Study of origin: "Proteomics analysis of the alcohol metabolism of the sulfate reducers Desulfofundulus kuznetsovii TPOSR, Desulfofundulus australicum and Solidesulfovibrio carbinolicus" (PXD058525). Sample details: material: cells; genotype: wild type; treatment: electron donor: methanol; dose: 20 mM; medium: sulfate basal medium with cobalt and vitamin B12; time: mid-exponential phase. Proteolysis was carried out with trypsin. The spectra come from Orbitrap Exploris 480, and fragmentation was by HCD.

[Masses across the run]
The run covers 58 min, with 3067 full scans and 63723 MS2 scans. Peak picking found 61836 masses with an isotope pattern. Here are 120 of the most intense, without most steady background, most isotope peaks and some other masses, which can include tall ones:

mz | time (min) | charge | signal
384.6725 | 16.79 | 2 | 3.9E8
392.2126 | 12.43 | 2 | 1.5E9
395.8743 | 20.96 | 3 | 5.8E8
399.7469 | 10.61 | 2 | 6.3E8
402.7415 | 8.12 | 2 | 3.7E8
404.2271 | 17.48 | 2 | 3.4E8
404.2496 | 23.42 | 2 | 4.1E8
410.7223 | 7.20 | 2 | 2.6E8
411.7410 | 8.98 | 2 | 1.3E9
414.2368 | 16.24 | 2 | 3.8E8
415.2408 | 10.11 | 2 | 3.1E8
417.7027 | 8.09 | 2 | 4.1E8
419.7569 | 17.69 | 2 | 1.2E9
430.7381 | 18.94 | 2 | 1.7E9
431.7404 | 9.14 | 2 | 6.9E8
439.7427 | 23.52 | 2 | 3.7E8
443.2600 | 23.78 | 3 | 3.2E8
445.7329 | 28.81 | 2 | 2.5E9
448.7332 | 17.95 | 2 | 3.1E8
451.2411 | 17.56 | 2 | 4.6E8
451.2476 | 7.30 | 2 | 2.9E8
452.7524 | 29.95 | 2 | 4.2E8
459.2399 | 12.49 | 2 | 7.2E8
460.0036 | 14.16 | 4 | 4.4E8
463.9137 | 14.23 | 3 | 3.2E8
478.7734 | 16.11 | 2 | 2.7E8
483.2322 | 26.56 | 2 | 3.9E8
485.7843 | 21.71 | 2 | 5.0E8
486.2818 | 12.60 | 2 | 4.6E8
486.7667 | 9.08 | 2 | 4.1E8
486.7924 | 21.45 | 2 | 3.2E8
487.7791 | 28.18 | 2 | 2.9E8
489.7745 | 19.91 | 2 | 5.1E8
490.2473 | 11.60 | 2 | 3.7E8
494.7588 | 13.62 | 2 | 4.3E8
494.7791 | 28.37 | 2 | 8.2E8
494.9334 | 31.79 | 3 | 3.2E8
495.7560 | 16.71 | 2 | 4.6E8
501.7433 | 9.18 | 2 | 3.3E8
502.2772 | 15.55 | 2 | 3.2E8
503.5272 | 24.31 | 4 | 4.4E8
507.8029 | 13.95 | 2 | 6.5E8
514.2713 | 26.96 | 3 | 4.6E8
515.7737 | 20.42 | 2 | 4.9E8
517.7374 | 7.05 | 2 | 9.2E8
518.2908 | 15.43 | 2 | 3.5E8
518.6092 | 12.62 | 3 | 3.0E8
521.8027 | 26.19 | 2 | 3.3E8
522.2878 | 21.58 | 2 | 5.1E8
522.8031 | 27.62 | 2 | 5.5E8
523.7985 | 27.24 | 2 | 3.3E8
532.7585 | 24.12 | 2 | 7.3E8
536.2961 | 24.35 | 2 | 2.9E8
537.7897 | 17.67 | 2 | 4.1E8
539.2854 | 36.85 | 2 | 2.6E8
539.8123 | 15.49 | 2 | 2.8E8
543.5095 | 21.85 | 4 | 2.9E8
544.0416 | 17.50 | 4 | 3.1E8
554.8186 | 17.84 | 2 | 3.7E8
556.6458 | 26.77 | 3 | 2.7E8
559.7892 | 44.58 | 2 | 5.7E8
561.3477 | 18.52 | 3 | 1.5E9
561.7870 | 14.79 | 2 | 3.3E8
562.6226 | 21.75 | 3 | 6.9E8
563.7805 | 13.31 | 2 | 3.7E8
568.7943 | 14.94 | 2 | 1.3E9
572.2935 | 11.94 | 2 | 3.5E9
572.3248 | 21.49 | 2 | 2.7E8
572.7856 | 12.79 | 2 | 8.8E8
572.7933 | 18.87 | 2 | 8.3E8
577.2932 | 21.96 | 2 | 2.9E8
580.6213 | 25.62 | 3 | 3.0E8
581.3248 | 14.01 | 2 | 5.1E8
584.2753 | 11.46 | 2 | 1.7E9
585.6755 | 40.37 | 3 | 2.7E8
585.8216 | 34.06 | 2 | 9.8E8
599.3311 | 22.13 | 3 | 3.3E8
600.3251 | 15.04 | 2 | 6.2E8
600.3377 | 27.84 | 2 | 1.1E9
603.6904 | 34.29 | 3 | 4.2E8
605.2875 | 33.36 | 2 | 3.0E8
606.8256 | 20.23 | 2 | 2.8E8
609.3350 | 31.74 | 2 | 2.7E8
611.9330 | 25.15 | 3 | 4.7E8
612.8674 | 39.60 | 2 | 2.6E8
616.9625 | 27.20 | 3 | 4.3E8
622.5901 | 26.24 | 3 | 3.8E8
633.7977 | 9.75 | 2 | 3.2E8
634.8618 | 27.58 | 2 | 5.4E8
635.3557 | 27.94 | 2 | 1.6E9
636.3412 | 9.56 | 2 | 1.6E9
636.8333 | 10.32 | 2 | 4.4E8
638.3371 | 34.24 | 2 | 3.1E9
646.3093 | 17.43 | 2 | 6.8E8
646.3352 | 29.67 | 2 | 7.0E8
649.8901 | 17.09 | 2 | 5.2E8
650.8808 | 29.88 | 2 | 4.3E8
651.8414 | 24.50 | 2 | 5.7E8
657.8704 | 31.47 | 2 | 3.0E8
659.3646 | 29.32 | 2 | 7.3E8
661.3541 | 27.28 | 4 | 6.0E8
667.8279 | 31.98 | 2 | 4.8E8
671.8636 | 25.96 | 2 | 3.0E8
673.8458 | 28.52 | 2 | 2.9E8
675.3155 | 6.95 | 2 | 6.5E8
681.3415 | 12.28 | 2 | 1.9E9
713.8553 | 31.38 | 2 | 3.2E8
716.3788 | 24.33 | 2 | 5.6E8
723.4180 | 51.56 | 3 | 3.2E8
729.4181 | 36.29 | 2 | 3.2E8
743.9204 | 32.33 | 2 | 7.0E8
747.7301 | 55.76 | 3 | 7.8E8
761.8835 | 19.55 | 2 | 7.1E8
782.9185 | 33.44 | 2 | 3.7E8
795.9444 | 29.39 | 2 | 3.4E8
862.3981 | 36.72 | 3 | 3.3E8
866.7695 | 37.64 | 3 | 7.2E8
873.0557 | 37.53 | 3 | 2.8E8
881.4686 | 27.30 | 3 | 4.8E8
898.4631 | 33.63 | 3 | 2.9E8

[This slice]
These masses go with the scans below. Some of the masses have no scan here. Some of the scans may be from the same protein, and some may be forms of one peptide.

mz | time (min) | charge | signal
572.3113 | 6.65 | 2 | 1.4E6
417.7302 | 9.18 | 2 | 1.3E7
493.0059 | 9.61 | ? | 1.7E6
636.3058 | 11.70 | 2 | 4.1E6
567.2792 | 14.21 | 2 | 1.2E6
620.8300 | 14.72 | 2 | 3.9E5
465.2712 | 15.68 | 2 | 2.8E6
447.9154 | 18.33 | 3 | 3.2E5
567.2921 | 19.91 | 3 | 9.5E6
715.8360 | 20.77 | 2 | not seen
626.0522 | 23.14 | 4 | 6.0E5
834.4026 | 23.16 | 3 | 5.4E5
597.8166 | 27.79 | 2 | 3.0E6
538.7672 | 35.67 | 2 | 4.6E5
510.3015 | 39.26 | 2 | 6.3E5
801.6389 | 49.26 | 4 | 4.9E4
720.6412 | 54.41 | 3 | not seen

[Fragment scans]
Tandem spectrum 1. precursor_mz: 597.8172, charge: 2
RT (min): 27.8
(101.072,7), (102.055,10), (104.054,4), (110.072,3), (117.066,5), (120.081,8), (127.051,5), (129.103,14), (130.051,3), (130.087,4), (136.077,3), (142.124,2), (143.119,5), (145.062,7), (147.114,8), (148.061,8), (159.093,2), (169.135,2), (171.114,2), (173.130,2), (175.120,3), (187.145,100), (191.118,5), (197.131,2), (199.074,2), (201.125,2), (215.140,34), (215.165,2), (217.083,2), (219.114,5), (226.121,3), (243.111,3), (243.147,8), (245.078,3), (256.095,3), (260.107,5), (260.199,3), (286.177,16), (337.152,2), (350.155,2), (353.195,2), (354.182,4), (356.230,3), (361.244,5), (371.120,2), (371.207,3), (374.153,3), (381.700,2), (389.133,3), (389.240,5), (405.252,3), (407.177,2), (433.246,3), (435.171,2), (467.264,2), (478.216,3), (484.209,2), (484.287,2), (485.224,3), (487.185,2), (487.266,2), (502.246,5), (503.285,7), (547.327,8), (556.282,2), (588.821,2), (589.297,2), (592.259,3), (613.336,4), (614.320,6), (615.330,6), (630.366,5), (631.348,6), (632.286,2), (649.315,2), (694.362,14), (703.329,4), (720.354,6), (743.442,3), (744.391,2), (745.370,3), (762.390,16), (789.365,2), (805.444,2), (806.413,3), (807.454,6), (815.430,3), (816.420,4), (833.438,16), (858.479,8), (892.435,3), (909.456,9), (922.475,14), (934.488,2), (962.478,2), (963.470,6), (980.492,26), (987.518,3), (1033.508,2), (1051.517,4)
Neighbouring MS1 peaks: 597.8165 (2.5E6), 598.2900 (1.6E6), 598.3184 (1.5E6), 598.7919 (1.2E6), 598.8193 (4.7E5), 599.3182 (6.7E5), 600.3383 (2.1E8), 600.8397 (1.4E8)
Putative IDs:
* TIAFMQNKIE (0.99)
Protein: Uncharacterized protein (C3Y92_04595, A0A4P6HYW9, Solidesulfovibrio carbinolicus)
Annotation: 101.072 [imm. Q] | 102.055 [imm. E] | 104.054 [imm. M] | 120.081 [imm. F] | 130.051 [y1-H2O] | 148.061 [y1] | 187.145 [a2] | 191.118 [internal AF-CO] | 197.131 [b2-H2O] | 215.140 [b2] | 219.114 [internal AF] | 243.111 [internal QN] | 243.147 [internal NK] | 260.107 [internal MQ] | 286.177 [b3] | 350.155 [internal AFM] | 356.230 [internal NKI] | 371.207 [internal QNK] | 374.153 [internal MQN] | 381.700 [y6²⁺] | 389.240 [y3] | 405.252 [a4] | 407.177 [internal FMQ] | 433.246 [b4] | 478.216 [internal AFMQ] | 484.287 [internal QNKI] | 502.246 [internal MQNK] | 503.285 [y4] | 589.297 [precursor-NH3²⁺] | 613.336 [y5-H2O] | 614.320 [y5-NH3] | 631.348 [y5] | 762.390 [y6] | 789.365 [b7-NH3] | 892.435 [y7-NH3] | 909.456 [y7] | 934.488 [b8] | 962.478 [y8-H2O] | 963.470 [y8-NH3] | 980.492 [y8]
Apparently also in the isolation window: GSEDIM[Oxidation]WTIK (2+), giving 145.062 [b2] | 147.114 [y1] | 260.199 [y2] | 361.244 [y3] | 389.133 [b4] | 547.327 [y4] | 694.362 [y5] | 807.454 [y6] | 922.475 [y7] | 1051.517 [y8]

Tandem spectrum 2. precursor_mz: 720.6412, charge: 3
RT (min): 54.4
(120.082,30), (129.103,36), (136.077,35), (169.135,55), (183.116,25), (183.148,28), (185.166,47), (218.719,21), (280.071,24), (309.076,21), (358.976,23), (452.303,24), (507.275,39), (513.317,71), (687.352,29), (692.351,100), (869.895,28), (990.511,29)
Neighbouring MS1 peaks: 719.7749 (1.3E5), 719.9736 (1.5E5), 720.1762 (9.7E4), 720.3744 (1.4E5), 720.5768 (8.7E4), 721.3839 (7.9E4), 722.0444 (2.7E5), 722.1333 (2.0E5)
Putative IDs: no peptide assigned

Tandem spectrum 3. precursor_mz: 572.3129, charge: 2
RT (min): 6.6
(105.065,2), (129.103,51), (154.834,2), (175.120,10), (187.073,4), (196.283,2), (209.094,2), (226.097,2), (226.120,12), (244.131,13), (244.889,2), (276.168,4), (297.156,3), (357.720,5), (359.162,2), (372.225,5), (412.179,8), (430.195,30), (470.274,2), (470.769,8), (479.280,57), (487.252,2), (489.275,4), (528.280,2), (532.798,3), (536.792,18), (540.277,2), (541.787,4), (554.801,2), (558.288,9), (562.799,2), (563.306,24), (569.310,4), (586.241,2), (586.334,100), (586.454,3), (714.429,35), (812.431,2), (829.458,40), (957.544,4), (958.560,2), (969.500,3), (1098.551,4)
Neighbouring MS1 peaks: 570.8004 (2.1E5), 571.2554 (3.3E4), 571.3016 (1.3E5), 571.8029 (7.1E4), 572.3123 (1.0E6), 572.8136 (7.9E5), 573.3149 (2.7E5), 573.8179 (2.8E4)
Putative IDs:
* ADKDKPNVTR (0.99)
Protein: MarR family transcriptional regulator (C3Y92_16360, A0A4P6HTE7, Solidesulfovibrio carbinolicus)
Annotation: 175.120 [y1] | 187.073 [b2] | 244.131 [internal DK] | 276.168 [y2] | 297.156 [b3-H2O] | 357.720 [y6²⁺] | 372.225 [internal KDK] | 412.179 [b4-H2O] | 430.195 [b4] | 470.274 [y8-H2O²⁺] | 470.769 [y8-NH3²⁺] | 479.280 [y8²⁺] | 487.252 [internal DKDK] | 489.275 [y4] | 528.280 [y9-NH3²⁺] | 536.792 [y9²⁺] | 540.277 [b5-H2O] | 558.288 [b5] | 563.306 [precursor-H2O²⁺] | 569.310 [y5-NH3] | 586.334 [y5] | 714.429 [y6] | 812.431 [y7-NH3] | 829.458 [y7] | 957.544 [y8] | 969.500 [b9]

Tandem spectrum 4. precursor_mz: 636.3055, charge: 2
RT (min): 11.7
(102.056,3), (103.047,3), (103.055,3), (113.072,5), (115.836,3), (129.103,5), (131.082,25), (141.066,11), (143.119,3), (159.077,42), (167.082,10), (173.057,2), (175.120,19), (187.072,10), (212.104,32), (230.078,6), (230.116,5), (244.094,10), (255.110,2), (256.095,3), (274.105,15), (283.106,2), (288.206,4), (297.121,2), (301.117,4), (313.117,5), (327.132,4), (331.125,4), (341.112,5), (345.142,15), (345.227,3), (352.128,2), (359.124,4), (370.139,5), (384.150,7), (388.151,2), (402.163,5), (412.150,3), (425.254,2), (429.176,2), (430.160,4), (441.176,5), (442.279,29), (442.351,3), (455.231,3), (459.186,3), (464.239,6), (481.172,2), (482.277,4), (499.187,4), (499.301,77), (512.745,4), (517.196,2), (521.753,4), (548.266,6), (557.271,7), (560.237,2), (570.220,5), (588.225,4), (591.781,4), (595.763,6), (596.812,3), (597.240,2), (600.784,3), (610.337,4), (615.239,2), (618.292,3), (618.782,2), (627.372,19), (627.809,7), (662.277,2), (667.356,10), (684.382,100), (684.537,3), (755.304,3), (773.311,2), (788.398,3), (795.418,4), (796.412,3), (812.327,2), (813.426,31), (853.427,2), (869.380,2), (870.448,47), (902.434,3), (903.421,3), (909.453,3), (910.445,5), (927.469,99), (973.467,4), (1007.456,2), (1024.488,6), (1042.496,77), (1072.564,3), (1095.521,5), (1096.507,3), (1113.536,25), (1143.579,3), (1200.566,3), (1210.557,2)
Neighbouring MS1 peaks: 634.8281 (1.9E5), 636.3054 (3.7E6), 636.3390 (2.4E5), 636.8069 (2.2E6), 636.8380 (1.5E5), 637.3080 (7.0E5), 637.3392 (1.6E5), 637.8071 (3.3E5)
Putative IDs:
* ASADGGEGQGPGLR (0.99)
Protein: NADH-quinone oxidoreductase subunit J (C3Y92_12780, A0A4P6HLH4, Solidesulfovibrio carbinolicus)
Annotation: 102.056 [imm. E] | 131.082 [a2] | 141.066 [b2-H2O] | 159.077 [b2] | 173.057 [internal DG] | 175.120 [y1] | 187.072 [internal AD] | 212.104 [b3-H2O] | 230.078 [internal DGG] | 230.116 [b3] | 244.094 [internal ADG] | 256.095 [internal SAD-H2O] | 274.105 [internal SAD] | 288.206 [y2] | 301.117 [internal ADGG] | 327.132 [b4-H2O] | 331.125 [internal SADG] | 345.142 [b4] | 345.227 [y3] | 359.124 [internal DGGE] | 384.150 [b5-H2O] | 402.163 [b5] | 425.254 [y4-NH3] | 441.176 [b6-H2O] | 442.279 [y4] | 455.231 [y10-H2O²⁺] | 459.186 [b6] | 464.239 [y10²⁺] | 482.277 [y5-NH3] | 499.301 [y5] | 512.745 [y11-H2O²⁺] | 521.753 [y11²⁺] | 548.266 [y12-H2O²⁺] | 557.271 [y12²⁺] | 560.237 [a7] | 570.220 [b7-H2O] | 588.225 [b7] | 591.781 [y13-H2O²⁺] | 600.784 [y13²⁺] | 610.337 [y6-NH3] | 667.356 [y7-NH3] | 684.382 [y7] | 755.304 [b9-H2O] | 773.311 [b9] | 795.418 [y8-H2O] | 812.327 [b10-H2O] | 813.426 [y8] | 853.427 [y9-NH3] | 870.448 [y9] | 909.453 [y10-H2O] | 910.445 [y10-NH3] | 927.469 [y10] | 1024.488 [y11-H2O] | 1042.496 [y11] | 1095.521 [y12-H2O] | 1096.507 [y12-NH3] | 1113.536 [y12] | 1200.566 [y13]

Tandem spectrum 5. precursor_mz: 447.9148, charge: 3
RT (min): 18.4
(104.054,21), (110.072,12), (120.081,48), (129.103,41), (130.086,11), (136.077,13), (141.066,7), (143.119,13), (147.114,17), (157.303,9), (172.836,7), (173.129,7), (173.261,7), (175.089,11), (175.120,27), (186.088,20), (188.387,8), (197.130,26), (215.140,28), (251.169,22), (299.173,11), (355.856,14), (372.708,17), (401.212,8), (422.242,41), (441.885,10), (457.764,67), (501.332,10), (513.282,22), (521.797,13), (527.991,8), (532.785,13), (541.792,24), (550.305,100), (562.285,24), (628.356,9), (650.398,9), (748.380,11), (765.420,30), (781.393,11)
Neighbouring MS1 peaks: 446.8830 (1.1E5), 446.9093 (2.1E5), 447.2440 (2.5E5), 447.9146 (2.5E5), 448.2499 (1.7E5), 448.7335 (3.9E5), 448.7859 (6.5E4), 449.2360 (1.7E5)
Putative IDs:
* ELGQAVQDGLRR (0.99)
Protein: Uncharacterized protein (C3Y92_20525, A0A4P6I6A1, Solidesulfovibrio carbinolicus)
Annotation: 175.120 [y1] | 186.088 [internal GQ] | 215.140 [a2] | 251.169 [y4²⁺] | 299.173 [internal LGQ] | 372.708 [y6²⁺] | 422.242 [y7²⁺] | 457.764 [y8²⁺] | 501.332 [y4] | 513.282 [y9-NH3²⁺] | 521.797 [y9²⁺] | 541.792 [y10-NH3²⁺] | 550.305 [y10²⁺]

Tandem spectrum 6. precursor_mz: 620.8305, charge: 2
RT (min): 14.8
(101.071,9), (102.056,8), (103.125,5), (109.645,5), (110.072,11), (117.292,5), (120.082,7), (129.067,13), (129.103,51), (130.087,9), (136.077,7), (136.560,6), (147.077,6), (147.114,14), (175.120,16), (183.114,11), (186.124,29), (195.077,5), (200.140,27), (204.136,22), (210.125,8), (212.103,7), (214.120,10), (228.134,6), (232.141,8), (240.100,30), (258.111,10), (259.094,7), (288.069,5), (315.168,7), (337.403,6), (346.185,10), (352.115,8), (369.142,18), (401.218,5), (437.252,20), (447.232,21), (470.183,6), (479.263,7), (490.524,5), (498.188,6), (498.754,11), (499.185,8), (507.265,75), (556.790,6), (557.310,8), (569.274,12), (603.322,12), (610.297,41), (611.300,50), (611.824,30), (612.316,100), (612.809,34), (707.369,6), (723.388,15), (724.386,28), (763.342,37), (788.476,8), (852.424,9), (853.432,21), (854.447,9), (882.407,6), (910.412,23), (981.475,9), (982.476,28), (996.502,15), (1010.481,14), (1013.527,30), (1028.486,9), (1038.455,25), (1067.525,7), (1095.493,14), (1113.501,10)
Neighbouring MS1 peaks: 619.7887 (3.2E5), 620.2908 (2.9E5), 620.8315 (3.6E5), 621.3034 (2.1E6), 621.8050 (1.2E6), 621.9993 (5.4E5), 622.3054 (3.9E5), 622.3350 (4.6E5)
Putative IDs: no peptide assigned

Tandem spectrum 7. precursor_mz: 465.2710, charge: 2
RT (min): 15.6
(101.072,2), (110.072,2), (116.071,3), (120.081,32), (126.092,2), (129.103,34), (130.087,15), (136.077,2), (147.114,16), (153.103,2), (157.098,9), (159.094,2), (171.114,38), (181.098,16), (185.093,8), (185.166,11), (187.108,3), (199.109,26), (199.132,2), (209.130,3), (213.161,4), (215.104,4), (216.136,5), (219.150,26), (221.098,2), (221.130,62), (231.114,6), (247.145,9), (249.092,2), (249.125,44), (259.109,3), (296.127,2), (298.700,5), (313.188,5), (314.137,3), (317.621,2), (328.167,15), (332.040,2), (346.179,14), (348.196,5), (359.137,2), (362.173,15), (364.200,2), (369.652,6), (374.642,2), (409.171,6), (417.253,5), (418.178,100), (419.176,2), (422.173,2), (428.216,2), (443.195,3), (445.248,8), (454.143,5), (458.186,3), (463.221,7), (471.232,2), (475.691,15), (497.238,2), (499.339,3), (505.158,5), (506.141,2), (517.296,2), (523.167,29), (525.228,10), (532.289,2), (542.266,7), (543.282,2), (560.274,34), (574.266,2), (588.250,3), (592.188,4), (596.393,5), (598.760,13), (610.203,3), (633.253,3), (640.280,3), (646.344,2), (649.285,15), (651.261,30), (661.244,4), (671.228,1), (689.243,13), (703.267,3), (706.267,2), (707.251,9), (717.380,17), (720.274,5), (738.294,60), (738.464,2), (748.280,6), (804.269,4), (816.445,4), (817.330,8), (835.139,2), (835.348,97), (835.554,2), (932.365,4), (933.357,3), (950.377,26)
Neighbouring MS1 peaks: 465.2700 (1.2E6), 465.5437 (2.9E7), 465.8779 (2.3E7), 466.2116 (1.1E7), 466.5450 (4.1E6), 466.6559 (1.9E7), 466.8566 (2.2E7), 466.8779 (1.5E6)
Putative IDs:
* LVAEQELK (0.90)
Protein: Uncharacterized protein (C3Y92_04595, A0A4P6HYW9, Solidesulfovibrio carbinolicus)
Annotation: 101.072 [imm. Q] | 129.103 [y1-H2O] | 130.087 [y1-NH3] | 147.114 [y1] | 185.166 [a2] | 213.161 [b2] | 517.296 [y4] | 646.344 [y5] | 717.380 [y6] | 816.445 [y7]

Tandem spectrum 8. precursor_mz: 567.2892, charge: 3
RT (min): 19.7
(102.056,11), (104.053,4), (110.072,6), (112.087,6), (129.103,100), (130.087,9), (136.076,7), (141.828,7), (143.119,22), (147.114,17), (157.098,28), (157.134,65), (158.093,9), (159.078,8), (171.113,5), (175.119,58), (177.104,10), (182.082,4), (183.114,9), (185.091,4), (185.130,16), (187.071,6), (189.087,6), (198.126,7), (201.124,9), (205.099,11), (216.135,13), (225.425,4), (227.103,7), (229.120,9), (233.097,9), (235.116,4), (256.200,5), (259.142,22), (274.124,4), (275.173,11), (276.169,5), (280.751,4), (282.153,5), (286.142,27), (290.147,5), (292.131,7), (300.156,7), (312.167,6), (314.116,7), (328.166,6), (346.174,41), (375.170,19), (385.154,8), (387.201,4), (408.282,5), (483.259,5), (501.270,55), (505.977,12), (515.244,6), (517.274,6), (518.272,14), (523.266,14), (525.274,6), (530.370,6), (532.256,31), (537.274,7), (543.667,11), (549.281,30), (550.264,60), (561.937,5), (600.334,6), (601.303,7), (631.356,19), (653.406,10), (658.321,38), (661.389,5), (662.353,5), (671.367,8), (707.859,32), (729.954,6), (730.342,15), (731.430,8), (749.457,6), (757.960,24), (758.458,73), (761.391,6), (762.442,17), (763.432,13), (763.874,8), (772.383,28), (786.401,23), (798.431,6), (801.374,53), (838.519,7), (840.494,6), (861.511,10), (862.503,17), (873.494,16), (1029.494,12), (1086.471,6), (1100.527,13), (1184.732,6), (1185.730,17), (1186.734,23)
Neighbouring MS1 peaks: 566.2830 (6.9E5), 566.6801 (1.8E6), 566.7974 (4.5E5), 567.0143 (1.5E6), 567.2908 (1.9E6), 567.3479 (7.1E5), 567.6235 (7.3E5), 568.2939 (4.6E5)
Putative IDs:
* IRESDEALDAVPEAGK (0.99)
Protein: Lysylphosphatidylglycerol synthetase (C3Y92_11655, A0A4P6I200, Solidesulfovibrio carbinolicus)
Annotation: 102.056 [imm. E] | 112.087 [imm. R-NH3] | 129.103 [y1-H2O] | 130.087 [y1-NH3] | 147.114 [y1] | 275.173 [y3] | 483.259 [y5-H2O] | 501.270 [y5] | 515.244 [b9²⁺] | 600.334 [y6] | 601.303 [b5] | 671.367 [y7] | 730.342 [b6] | 786.401 [y8] | 801.374 [b7] | 1029.494 [b9] | 1100.527 [b10]

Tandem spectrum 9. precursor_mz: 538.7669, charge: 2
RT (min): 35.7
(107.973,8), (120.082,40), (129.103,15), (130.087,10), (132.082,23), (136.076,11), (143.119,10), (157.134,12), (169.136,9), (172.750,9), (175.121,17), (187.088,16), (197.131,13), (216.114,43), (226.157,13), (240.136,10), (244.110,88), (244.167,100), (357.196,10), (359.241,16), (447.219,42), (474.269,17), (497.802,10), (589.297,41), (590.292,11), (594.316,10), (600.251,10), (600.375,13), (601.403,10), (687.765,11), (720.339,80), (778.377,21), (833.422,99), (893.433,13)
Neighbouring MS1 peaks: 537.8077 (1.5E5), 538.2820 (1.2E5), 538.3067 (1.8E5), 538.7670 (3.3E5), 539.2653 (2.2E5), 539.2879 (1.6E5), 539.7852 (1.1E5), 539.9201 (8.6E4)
Putative IDs:
* GWLMDDLAR (0.99)
Protein: Glycosyltransferase family 1 protein (C3Y92_12080, A0A4P6HRJ3, Solidesulfovibrio carbinolicus)
Annotation: 175.121 [y1] | 216.114 [a2] | 244.110 [b2] | 357.196 [b3] | 359.241 [y3] | 474.269 [y4] | 589.297 [y5] | 720.339 [y6] | 833.422 [y7]

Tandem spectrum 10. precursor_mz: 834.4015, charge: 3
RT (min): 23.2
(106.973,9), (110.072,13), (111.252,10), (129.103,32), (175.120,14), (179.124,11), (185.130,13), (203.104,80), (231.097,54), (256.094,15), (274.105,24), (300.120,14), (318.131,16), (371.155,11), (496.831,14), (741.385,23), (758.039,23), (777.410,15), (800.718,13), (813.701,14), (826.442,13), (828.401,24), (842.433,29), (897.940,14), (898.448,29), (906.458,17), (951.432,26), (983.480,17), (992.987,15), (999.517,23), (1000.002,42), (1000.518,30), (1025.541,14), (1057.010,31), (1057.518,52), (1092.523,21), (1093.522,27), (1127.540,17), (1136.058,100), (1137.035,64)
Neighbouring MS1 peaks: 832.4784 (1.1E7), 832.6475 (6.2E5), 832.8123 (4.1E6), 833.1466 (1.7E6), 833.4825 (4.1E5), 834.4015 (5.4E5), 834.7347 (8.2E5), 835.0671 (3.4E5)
Putative IDs:
* TESADWQMAHQADLDKLREEK (0.90)
Protein: Uncharacterized protein (C3Y92_04595, A0A4P6HYW9, Solidesulfovibrio carbinolicus)
Annotation: 110.072 [imm. H] | 129.103 [y1-H2O] | 203.104 [y3²⁺] | 231.097 [b2] | 256.094 [internal SAD-H2O] | 274.105 [internal SAD] | 300.120 [b3-H2O] | 318.131 [b3] | 371.155 [b4-H2O] | 741.385 [y12²⁺] | 800.718 [y20³⁺] | 828.401 [precursor-H2O³⁺] | 842.433 [y14²⁺] | 897.940 [y15-NH3²⁺] | 898.448 [y15-NH3²⁺ iso1] | 906.458 [y15²⁺] | 1057.010 [y17²⁺] | 1057.518 [y17²⁺ iso1] | 1092.523 [y18²⁺] | 1127.540 [y19-NH3²⁺] | 1136.058 [y19²⁺]

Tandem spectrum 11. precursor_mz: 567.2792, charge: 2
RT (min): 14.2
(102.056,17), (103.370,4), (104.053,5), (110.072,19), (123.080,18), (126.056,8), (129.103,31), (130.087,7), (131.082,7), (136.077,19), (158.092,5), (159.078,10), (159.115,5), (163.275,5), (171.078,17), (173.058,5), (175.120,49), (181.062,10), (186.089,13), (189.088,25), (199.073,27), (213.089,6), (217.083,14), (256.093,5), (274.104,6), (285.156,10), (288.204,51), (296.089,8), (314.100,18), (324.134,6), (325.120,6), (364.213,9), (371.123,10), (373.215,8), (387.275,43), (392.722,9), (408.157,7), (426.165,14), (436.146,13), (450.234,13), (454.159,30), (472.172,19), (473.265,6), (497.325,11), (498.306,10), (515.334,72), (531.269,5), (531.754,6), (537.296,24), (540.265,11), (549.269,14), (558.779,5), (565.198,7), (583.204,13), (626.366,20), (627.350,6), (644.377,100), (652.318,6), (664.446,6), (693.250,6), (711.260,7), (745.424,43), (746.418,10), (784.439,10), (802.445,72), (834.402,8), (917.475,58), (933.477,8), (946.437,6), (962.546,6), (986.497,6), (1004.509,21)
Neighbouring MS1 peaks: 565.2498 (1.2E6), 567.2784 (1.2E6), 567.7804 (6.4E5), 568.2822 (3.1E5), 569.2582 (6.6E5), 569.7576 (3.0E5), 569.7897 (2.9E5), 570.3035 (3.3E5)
Putative IDs:
* ESDGTEQVLR (0.99)
Protein: 3'(2'),5'-bisphosphate nucleotidase CysQ (cysQ, A0A4P6HFP8, Solidesulfovibrio carbinolicus)
Annotation: 102.056 [a1] | 131.082 [internal GT-CO] | 158.092 [y1-NH3] | 159.078 [internal GT] | 173.058 [internal DG] | 175.120 [y1] | 189.088 [a2] | 199.073 [b2-H2O] | 217.083 [b2] | 256.093 [internal DGT-H2O] | 274.104 [internal DGT] | 288.204 [y2] | 314.100 [b3-H2O] | 364.213 [y6-H2O²⁺] | 371.123 [b4-H2O] | 373.215 [y6²⁺] | 387.275 [y3] | 392.722 [y7-H2O²⁺] | 450.234 [y8-H2O²⁺] | 472.172 [b5-H2O] | 497.325 [y4-H2O] | 498.306 [y4-NH3] | 515.334 [y4] | 626.366 [y5-H2O] | 627.350 [y5-NH3] | 644.377 [y5] | 745.424 [y6] | 784.439 [y7-H2O] | 802.445 [y7] | 917.475 [y8] | 986.497 [y9-H2O] | 1004.509 [y9]

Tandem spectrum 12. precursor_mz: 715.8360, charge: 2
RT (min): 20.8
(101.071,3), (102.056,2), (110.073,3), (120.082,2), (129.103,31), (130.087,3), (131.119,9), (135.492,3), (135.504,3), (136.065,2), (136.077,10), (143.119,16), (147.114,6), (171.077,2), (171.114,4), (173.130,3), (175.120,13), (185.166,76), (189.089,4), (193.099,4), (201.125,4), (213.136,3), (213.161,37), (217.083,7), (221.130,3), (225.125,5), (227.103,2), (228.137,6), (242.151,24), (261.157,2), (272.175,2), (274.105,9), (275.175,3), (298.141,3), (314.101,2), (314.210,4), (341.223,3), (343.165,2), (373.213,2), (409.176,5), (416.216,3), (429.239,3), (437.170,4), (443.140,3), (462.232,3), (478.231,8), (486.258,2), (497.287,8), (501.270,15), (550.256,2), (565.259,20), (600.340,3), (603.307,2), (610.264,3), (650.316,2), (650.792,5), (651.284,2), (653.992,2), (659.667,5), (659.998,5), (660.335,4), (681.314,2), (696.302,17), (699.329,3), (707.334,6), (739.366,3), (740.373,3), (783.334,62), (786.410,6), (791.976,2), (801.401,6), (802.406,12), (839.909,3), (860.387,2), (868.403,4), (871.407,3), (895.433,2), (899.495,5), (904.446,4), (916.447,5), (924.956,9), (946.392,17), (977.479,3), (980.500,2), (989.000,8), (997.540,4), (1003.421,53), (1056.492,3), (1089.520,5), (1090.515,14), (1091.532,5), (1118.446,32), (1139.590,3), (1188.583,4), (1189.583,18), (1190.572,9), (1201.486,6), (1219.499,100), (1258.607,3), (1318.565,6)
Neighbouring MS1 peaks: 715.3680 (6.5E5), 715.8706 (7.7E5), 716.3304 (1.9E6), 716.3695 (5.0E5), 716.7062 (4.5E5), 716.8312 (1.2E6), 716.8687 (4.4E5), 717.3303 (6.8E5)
Relative to scan 8, this peptide measures about 269.19 Da lighter. Recurring here: that scan's y1, y3, y5, y6 and y8.
Putative IDs:
* ESDEALDAVPEAGK (0.90)
Protein: Lysylphosphatidylglycerol synthetase (C3Y92_11655, A0A4P6I200, Solidesulfovibrio carbinolicus)
Annotation: 102.056 [a1] | 129.103 [y1-H2O] | 130.087 [y1-NH3] | 147.114 [y1] | 189.089 [a2] | 217.083 [b2] | 275.175 [y3] | 314.101 [b3-H2O] | 443.140 [b4-H2O] | 501.270 [y5] | 600.340 [y6] | 707.334 [precursor-NH3²⁺] | 786.410 [y8] | 899.495 [y9]

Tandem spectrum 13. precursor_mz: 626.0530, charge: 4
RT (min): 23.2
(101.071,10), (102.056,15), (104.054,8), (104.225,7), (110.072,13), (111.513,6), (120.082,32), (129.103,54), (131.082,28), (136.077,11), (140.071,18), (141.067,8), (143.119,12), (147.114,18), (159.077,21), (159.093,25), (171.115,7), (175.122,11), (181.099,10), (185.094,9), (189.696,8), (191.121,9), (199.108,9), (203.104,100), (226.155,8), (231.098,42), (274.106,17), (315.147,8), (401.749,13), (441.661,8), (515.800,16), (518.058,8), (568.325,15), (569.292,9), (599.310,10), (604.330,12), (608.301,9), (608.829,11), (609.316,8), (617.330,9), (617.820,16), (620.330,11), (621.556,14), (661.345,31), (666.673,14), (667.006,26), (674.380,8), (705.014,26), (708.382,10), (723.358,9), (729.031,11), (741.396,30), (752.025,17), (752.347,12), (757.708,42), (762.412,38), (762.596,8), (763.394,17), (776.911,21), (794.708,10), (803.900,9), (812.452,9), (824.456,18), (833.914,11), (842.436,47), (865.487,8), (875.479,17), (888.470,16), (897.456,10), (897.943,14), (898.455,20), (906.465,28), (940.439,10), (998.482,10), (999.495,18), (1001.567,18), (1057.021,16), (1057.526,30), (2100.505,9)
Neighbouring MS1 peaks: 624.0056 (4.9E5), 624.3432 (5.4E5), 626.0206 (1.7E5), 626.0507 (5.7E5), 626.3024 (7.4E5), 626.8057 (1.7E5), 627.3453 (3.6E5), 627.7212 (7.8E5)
Same neutral mass as scan 10, in a different charge state and at about the same time. Shared peaks include that scan's b2, y3²⁺, y12²⁺, y14²⁺, y15²⁺ and y17²⁺.
Putative IDs:
* TESADWQMAHQADLDKLREEK (0.99)
Protein: Uncharacterized protein (C3Y92_04595, A0A4P6HYW9, Solidesulfovibrio carbinolicus)
Annotation: 101.071 [imm. Q] | 102.056 [imm. E] | 104.054 [imm. M] | 110.072 [imm. H] | 129.103 [y1-H2O] | 131.082 [internal SA-CO] | 141.067 [internal SA-H2O] | 147.114 [y1] | 159.077 [internal SA] | 159.093 [imm. W] | 203.104 [y3²⁺] | 231.098 [b2] | 274.106 [internal SAD] | 315.147 [internal WQ] | 401.749 [y6²⁺] | 515.800 [y8²⁺] | 608.829 [y10²⁺] | 621.556 [precursor-H2O⁴⁺] | 666.673 [y16³⁺] | 667.006 [y16³⁺ iso1] | 674.380 [y5] | 705.014 [y17³⁺] | 741.396 [y12²⁺] | 757.708 [y19³⁺] | 776.911 [y13²⁺] | 833.914 [y14-NH3²⁺] | 842.436 [y14²⁺] | 897.456 [y15-H2O²⁺] | 897.943 [y15-NH3²⁺] | 906.465 [y15²⁺] | 999.495 [y16²⁺] | 1057.021 [y17²⁺] | 1057.526 [y17²⁺ iso1]

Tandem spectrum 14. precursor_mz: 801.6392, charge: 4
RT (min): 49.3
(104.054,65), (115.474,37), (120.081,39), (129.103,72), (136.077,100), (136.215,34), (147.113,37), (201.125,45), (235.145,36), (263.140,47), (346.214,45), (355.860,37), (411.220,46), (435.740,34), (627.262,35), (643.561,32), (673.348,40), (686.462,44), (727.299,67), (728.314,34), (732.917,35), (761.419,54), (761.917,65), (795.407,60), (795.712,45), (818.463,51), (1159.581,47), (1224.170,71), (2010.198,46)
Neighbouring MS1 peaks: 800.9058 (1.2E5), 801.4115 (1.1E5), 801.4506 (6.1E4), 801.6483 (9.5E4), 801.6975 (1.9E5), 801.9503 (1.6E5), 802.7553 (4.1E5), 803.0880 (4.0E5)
Putative IDs: not identified

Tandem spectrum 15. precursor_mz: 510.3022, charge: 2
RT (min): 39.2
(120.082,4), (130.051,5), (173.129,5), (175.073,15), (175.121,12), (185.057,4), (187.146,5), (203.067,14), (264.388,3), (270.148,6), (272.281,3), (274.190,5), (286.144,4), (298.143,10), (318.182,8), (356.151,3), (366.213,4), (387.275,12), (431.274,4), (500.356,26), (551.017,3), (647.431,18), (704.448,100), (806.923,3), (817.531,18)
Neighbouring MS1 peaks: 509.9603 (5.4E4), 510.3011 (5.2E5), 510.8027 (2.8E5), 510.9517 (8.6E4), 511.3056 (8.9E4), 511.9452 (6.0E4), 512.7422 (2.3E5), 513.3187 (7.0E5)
Putative IDs:
* DSLGFLLVR (0.99)
Protein: MarR family transcriptional regulator (C3Y92_16360, A0A4P6HTE7, Solidesulfovibrio carbinolicus)
Annotation: 120.082 [imm. F] | 175.073 [a2] | 175.121 [y1] | 185.057 [b2-H2O] | 203.067 [b2] | 274.190 [y2] | 298.143 [b3-H2O] | 318.182 [internal LGF] | 387.275 [y3] | 500.356 [y4] | 647.431 [y5] | 704.448 [y6] | 817.531 [y7]

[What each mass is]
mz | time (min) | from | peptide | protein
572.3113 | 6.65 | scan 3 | ADKDKPNVTR | MarR family transcriptional regulator (A0A4P6HTE7)
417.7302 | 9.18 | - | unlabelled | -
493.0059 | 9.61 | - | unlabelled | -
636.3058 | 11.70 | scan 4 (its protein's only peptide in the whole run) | ASADGGEGQGPGLR | NADH-quinone oxidoreductase subunit J (A0A4P6HLH4) (rests on one peptide)
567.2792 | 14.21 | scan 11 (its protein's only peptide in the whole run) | ESDGTEQVLR | cysQ (rests on one peptide)
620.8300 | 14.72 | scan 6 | unlabelled | -
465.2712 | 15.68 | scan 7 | LVAEQELK | Uncharacterized protein (A0A4P6HYW9)
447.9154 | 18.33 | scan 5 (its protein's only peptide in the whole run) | ELGQAVQDGLRR | Uncharacterized protein (A0A4P6I6A1) (rests on one peptide)
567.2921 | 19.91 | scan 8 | IRESDEALDAVPEAGK | Lysylphosphatidylglycerol synthetase (A0A4P6I200)
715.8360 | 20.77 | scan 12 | ESDEALDAVPEAGK | Lysylphosphatidylglycerol synthetase (A0A4P6I200)
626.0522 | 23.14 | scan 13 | TESADWQMAHQADLDKLREEK | Uncharacterized protein (A0A4P6HYW9)
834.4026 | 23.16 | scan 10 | TESADWQMAHQADLDKLREEK | Uncharacterized protein (A0A4P6HYW9)
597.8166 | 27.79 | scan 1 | TIAFMQNKIE | Uncharacterized protein (A0A4P6HYW9)
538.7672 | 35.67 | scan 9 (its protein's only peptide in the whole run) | GWLMDDLAR | Glycosyltransferase family 1 protein (A0A4P6HRJ3) (rests on one peptide)
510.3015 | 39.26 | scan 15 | DSLGFLLVR | MarR family transcriptional regulator (A0A4P6HTE7)
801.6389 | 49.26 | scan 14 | unlabelled | -
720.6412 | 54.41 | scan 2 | unlabelled | -

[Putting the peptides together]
- Scans 1, 7, 10 and 13: 3 peptides of Uncharacterized protein (C3Y92_04595, A0A4P6HYW9, Solidesulfovibrio carbinolicus). These scans cover residues 20-48 and 160-169 of its 169 residues.
- Scans 3 and 15: 2 peptides of MarR family transcriptional regulator (C3Y92_16360, A0A4P6HTE7, Solidesulfovibrio carbinolicus). These scans cover residues 18-26 and 72-81 of its 154 residues.
- Scans 8 and 12: 2 peptides of Lysylphosphatidylglycerol synthetase (C3Y92_11655, A0A4P6I200, Solidesulfovibrio carbinolicus). These scans cover residues 310-325 of its 325 residues.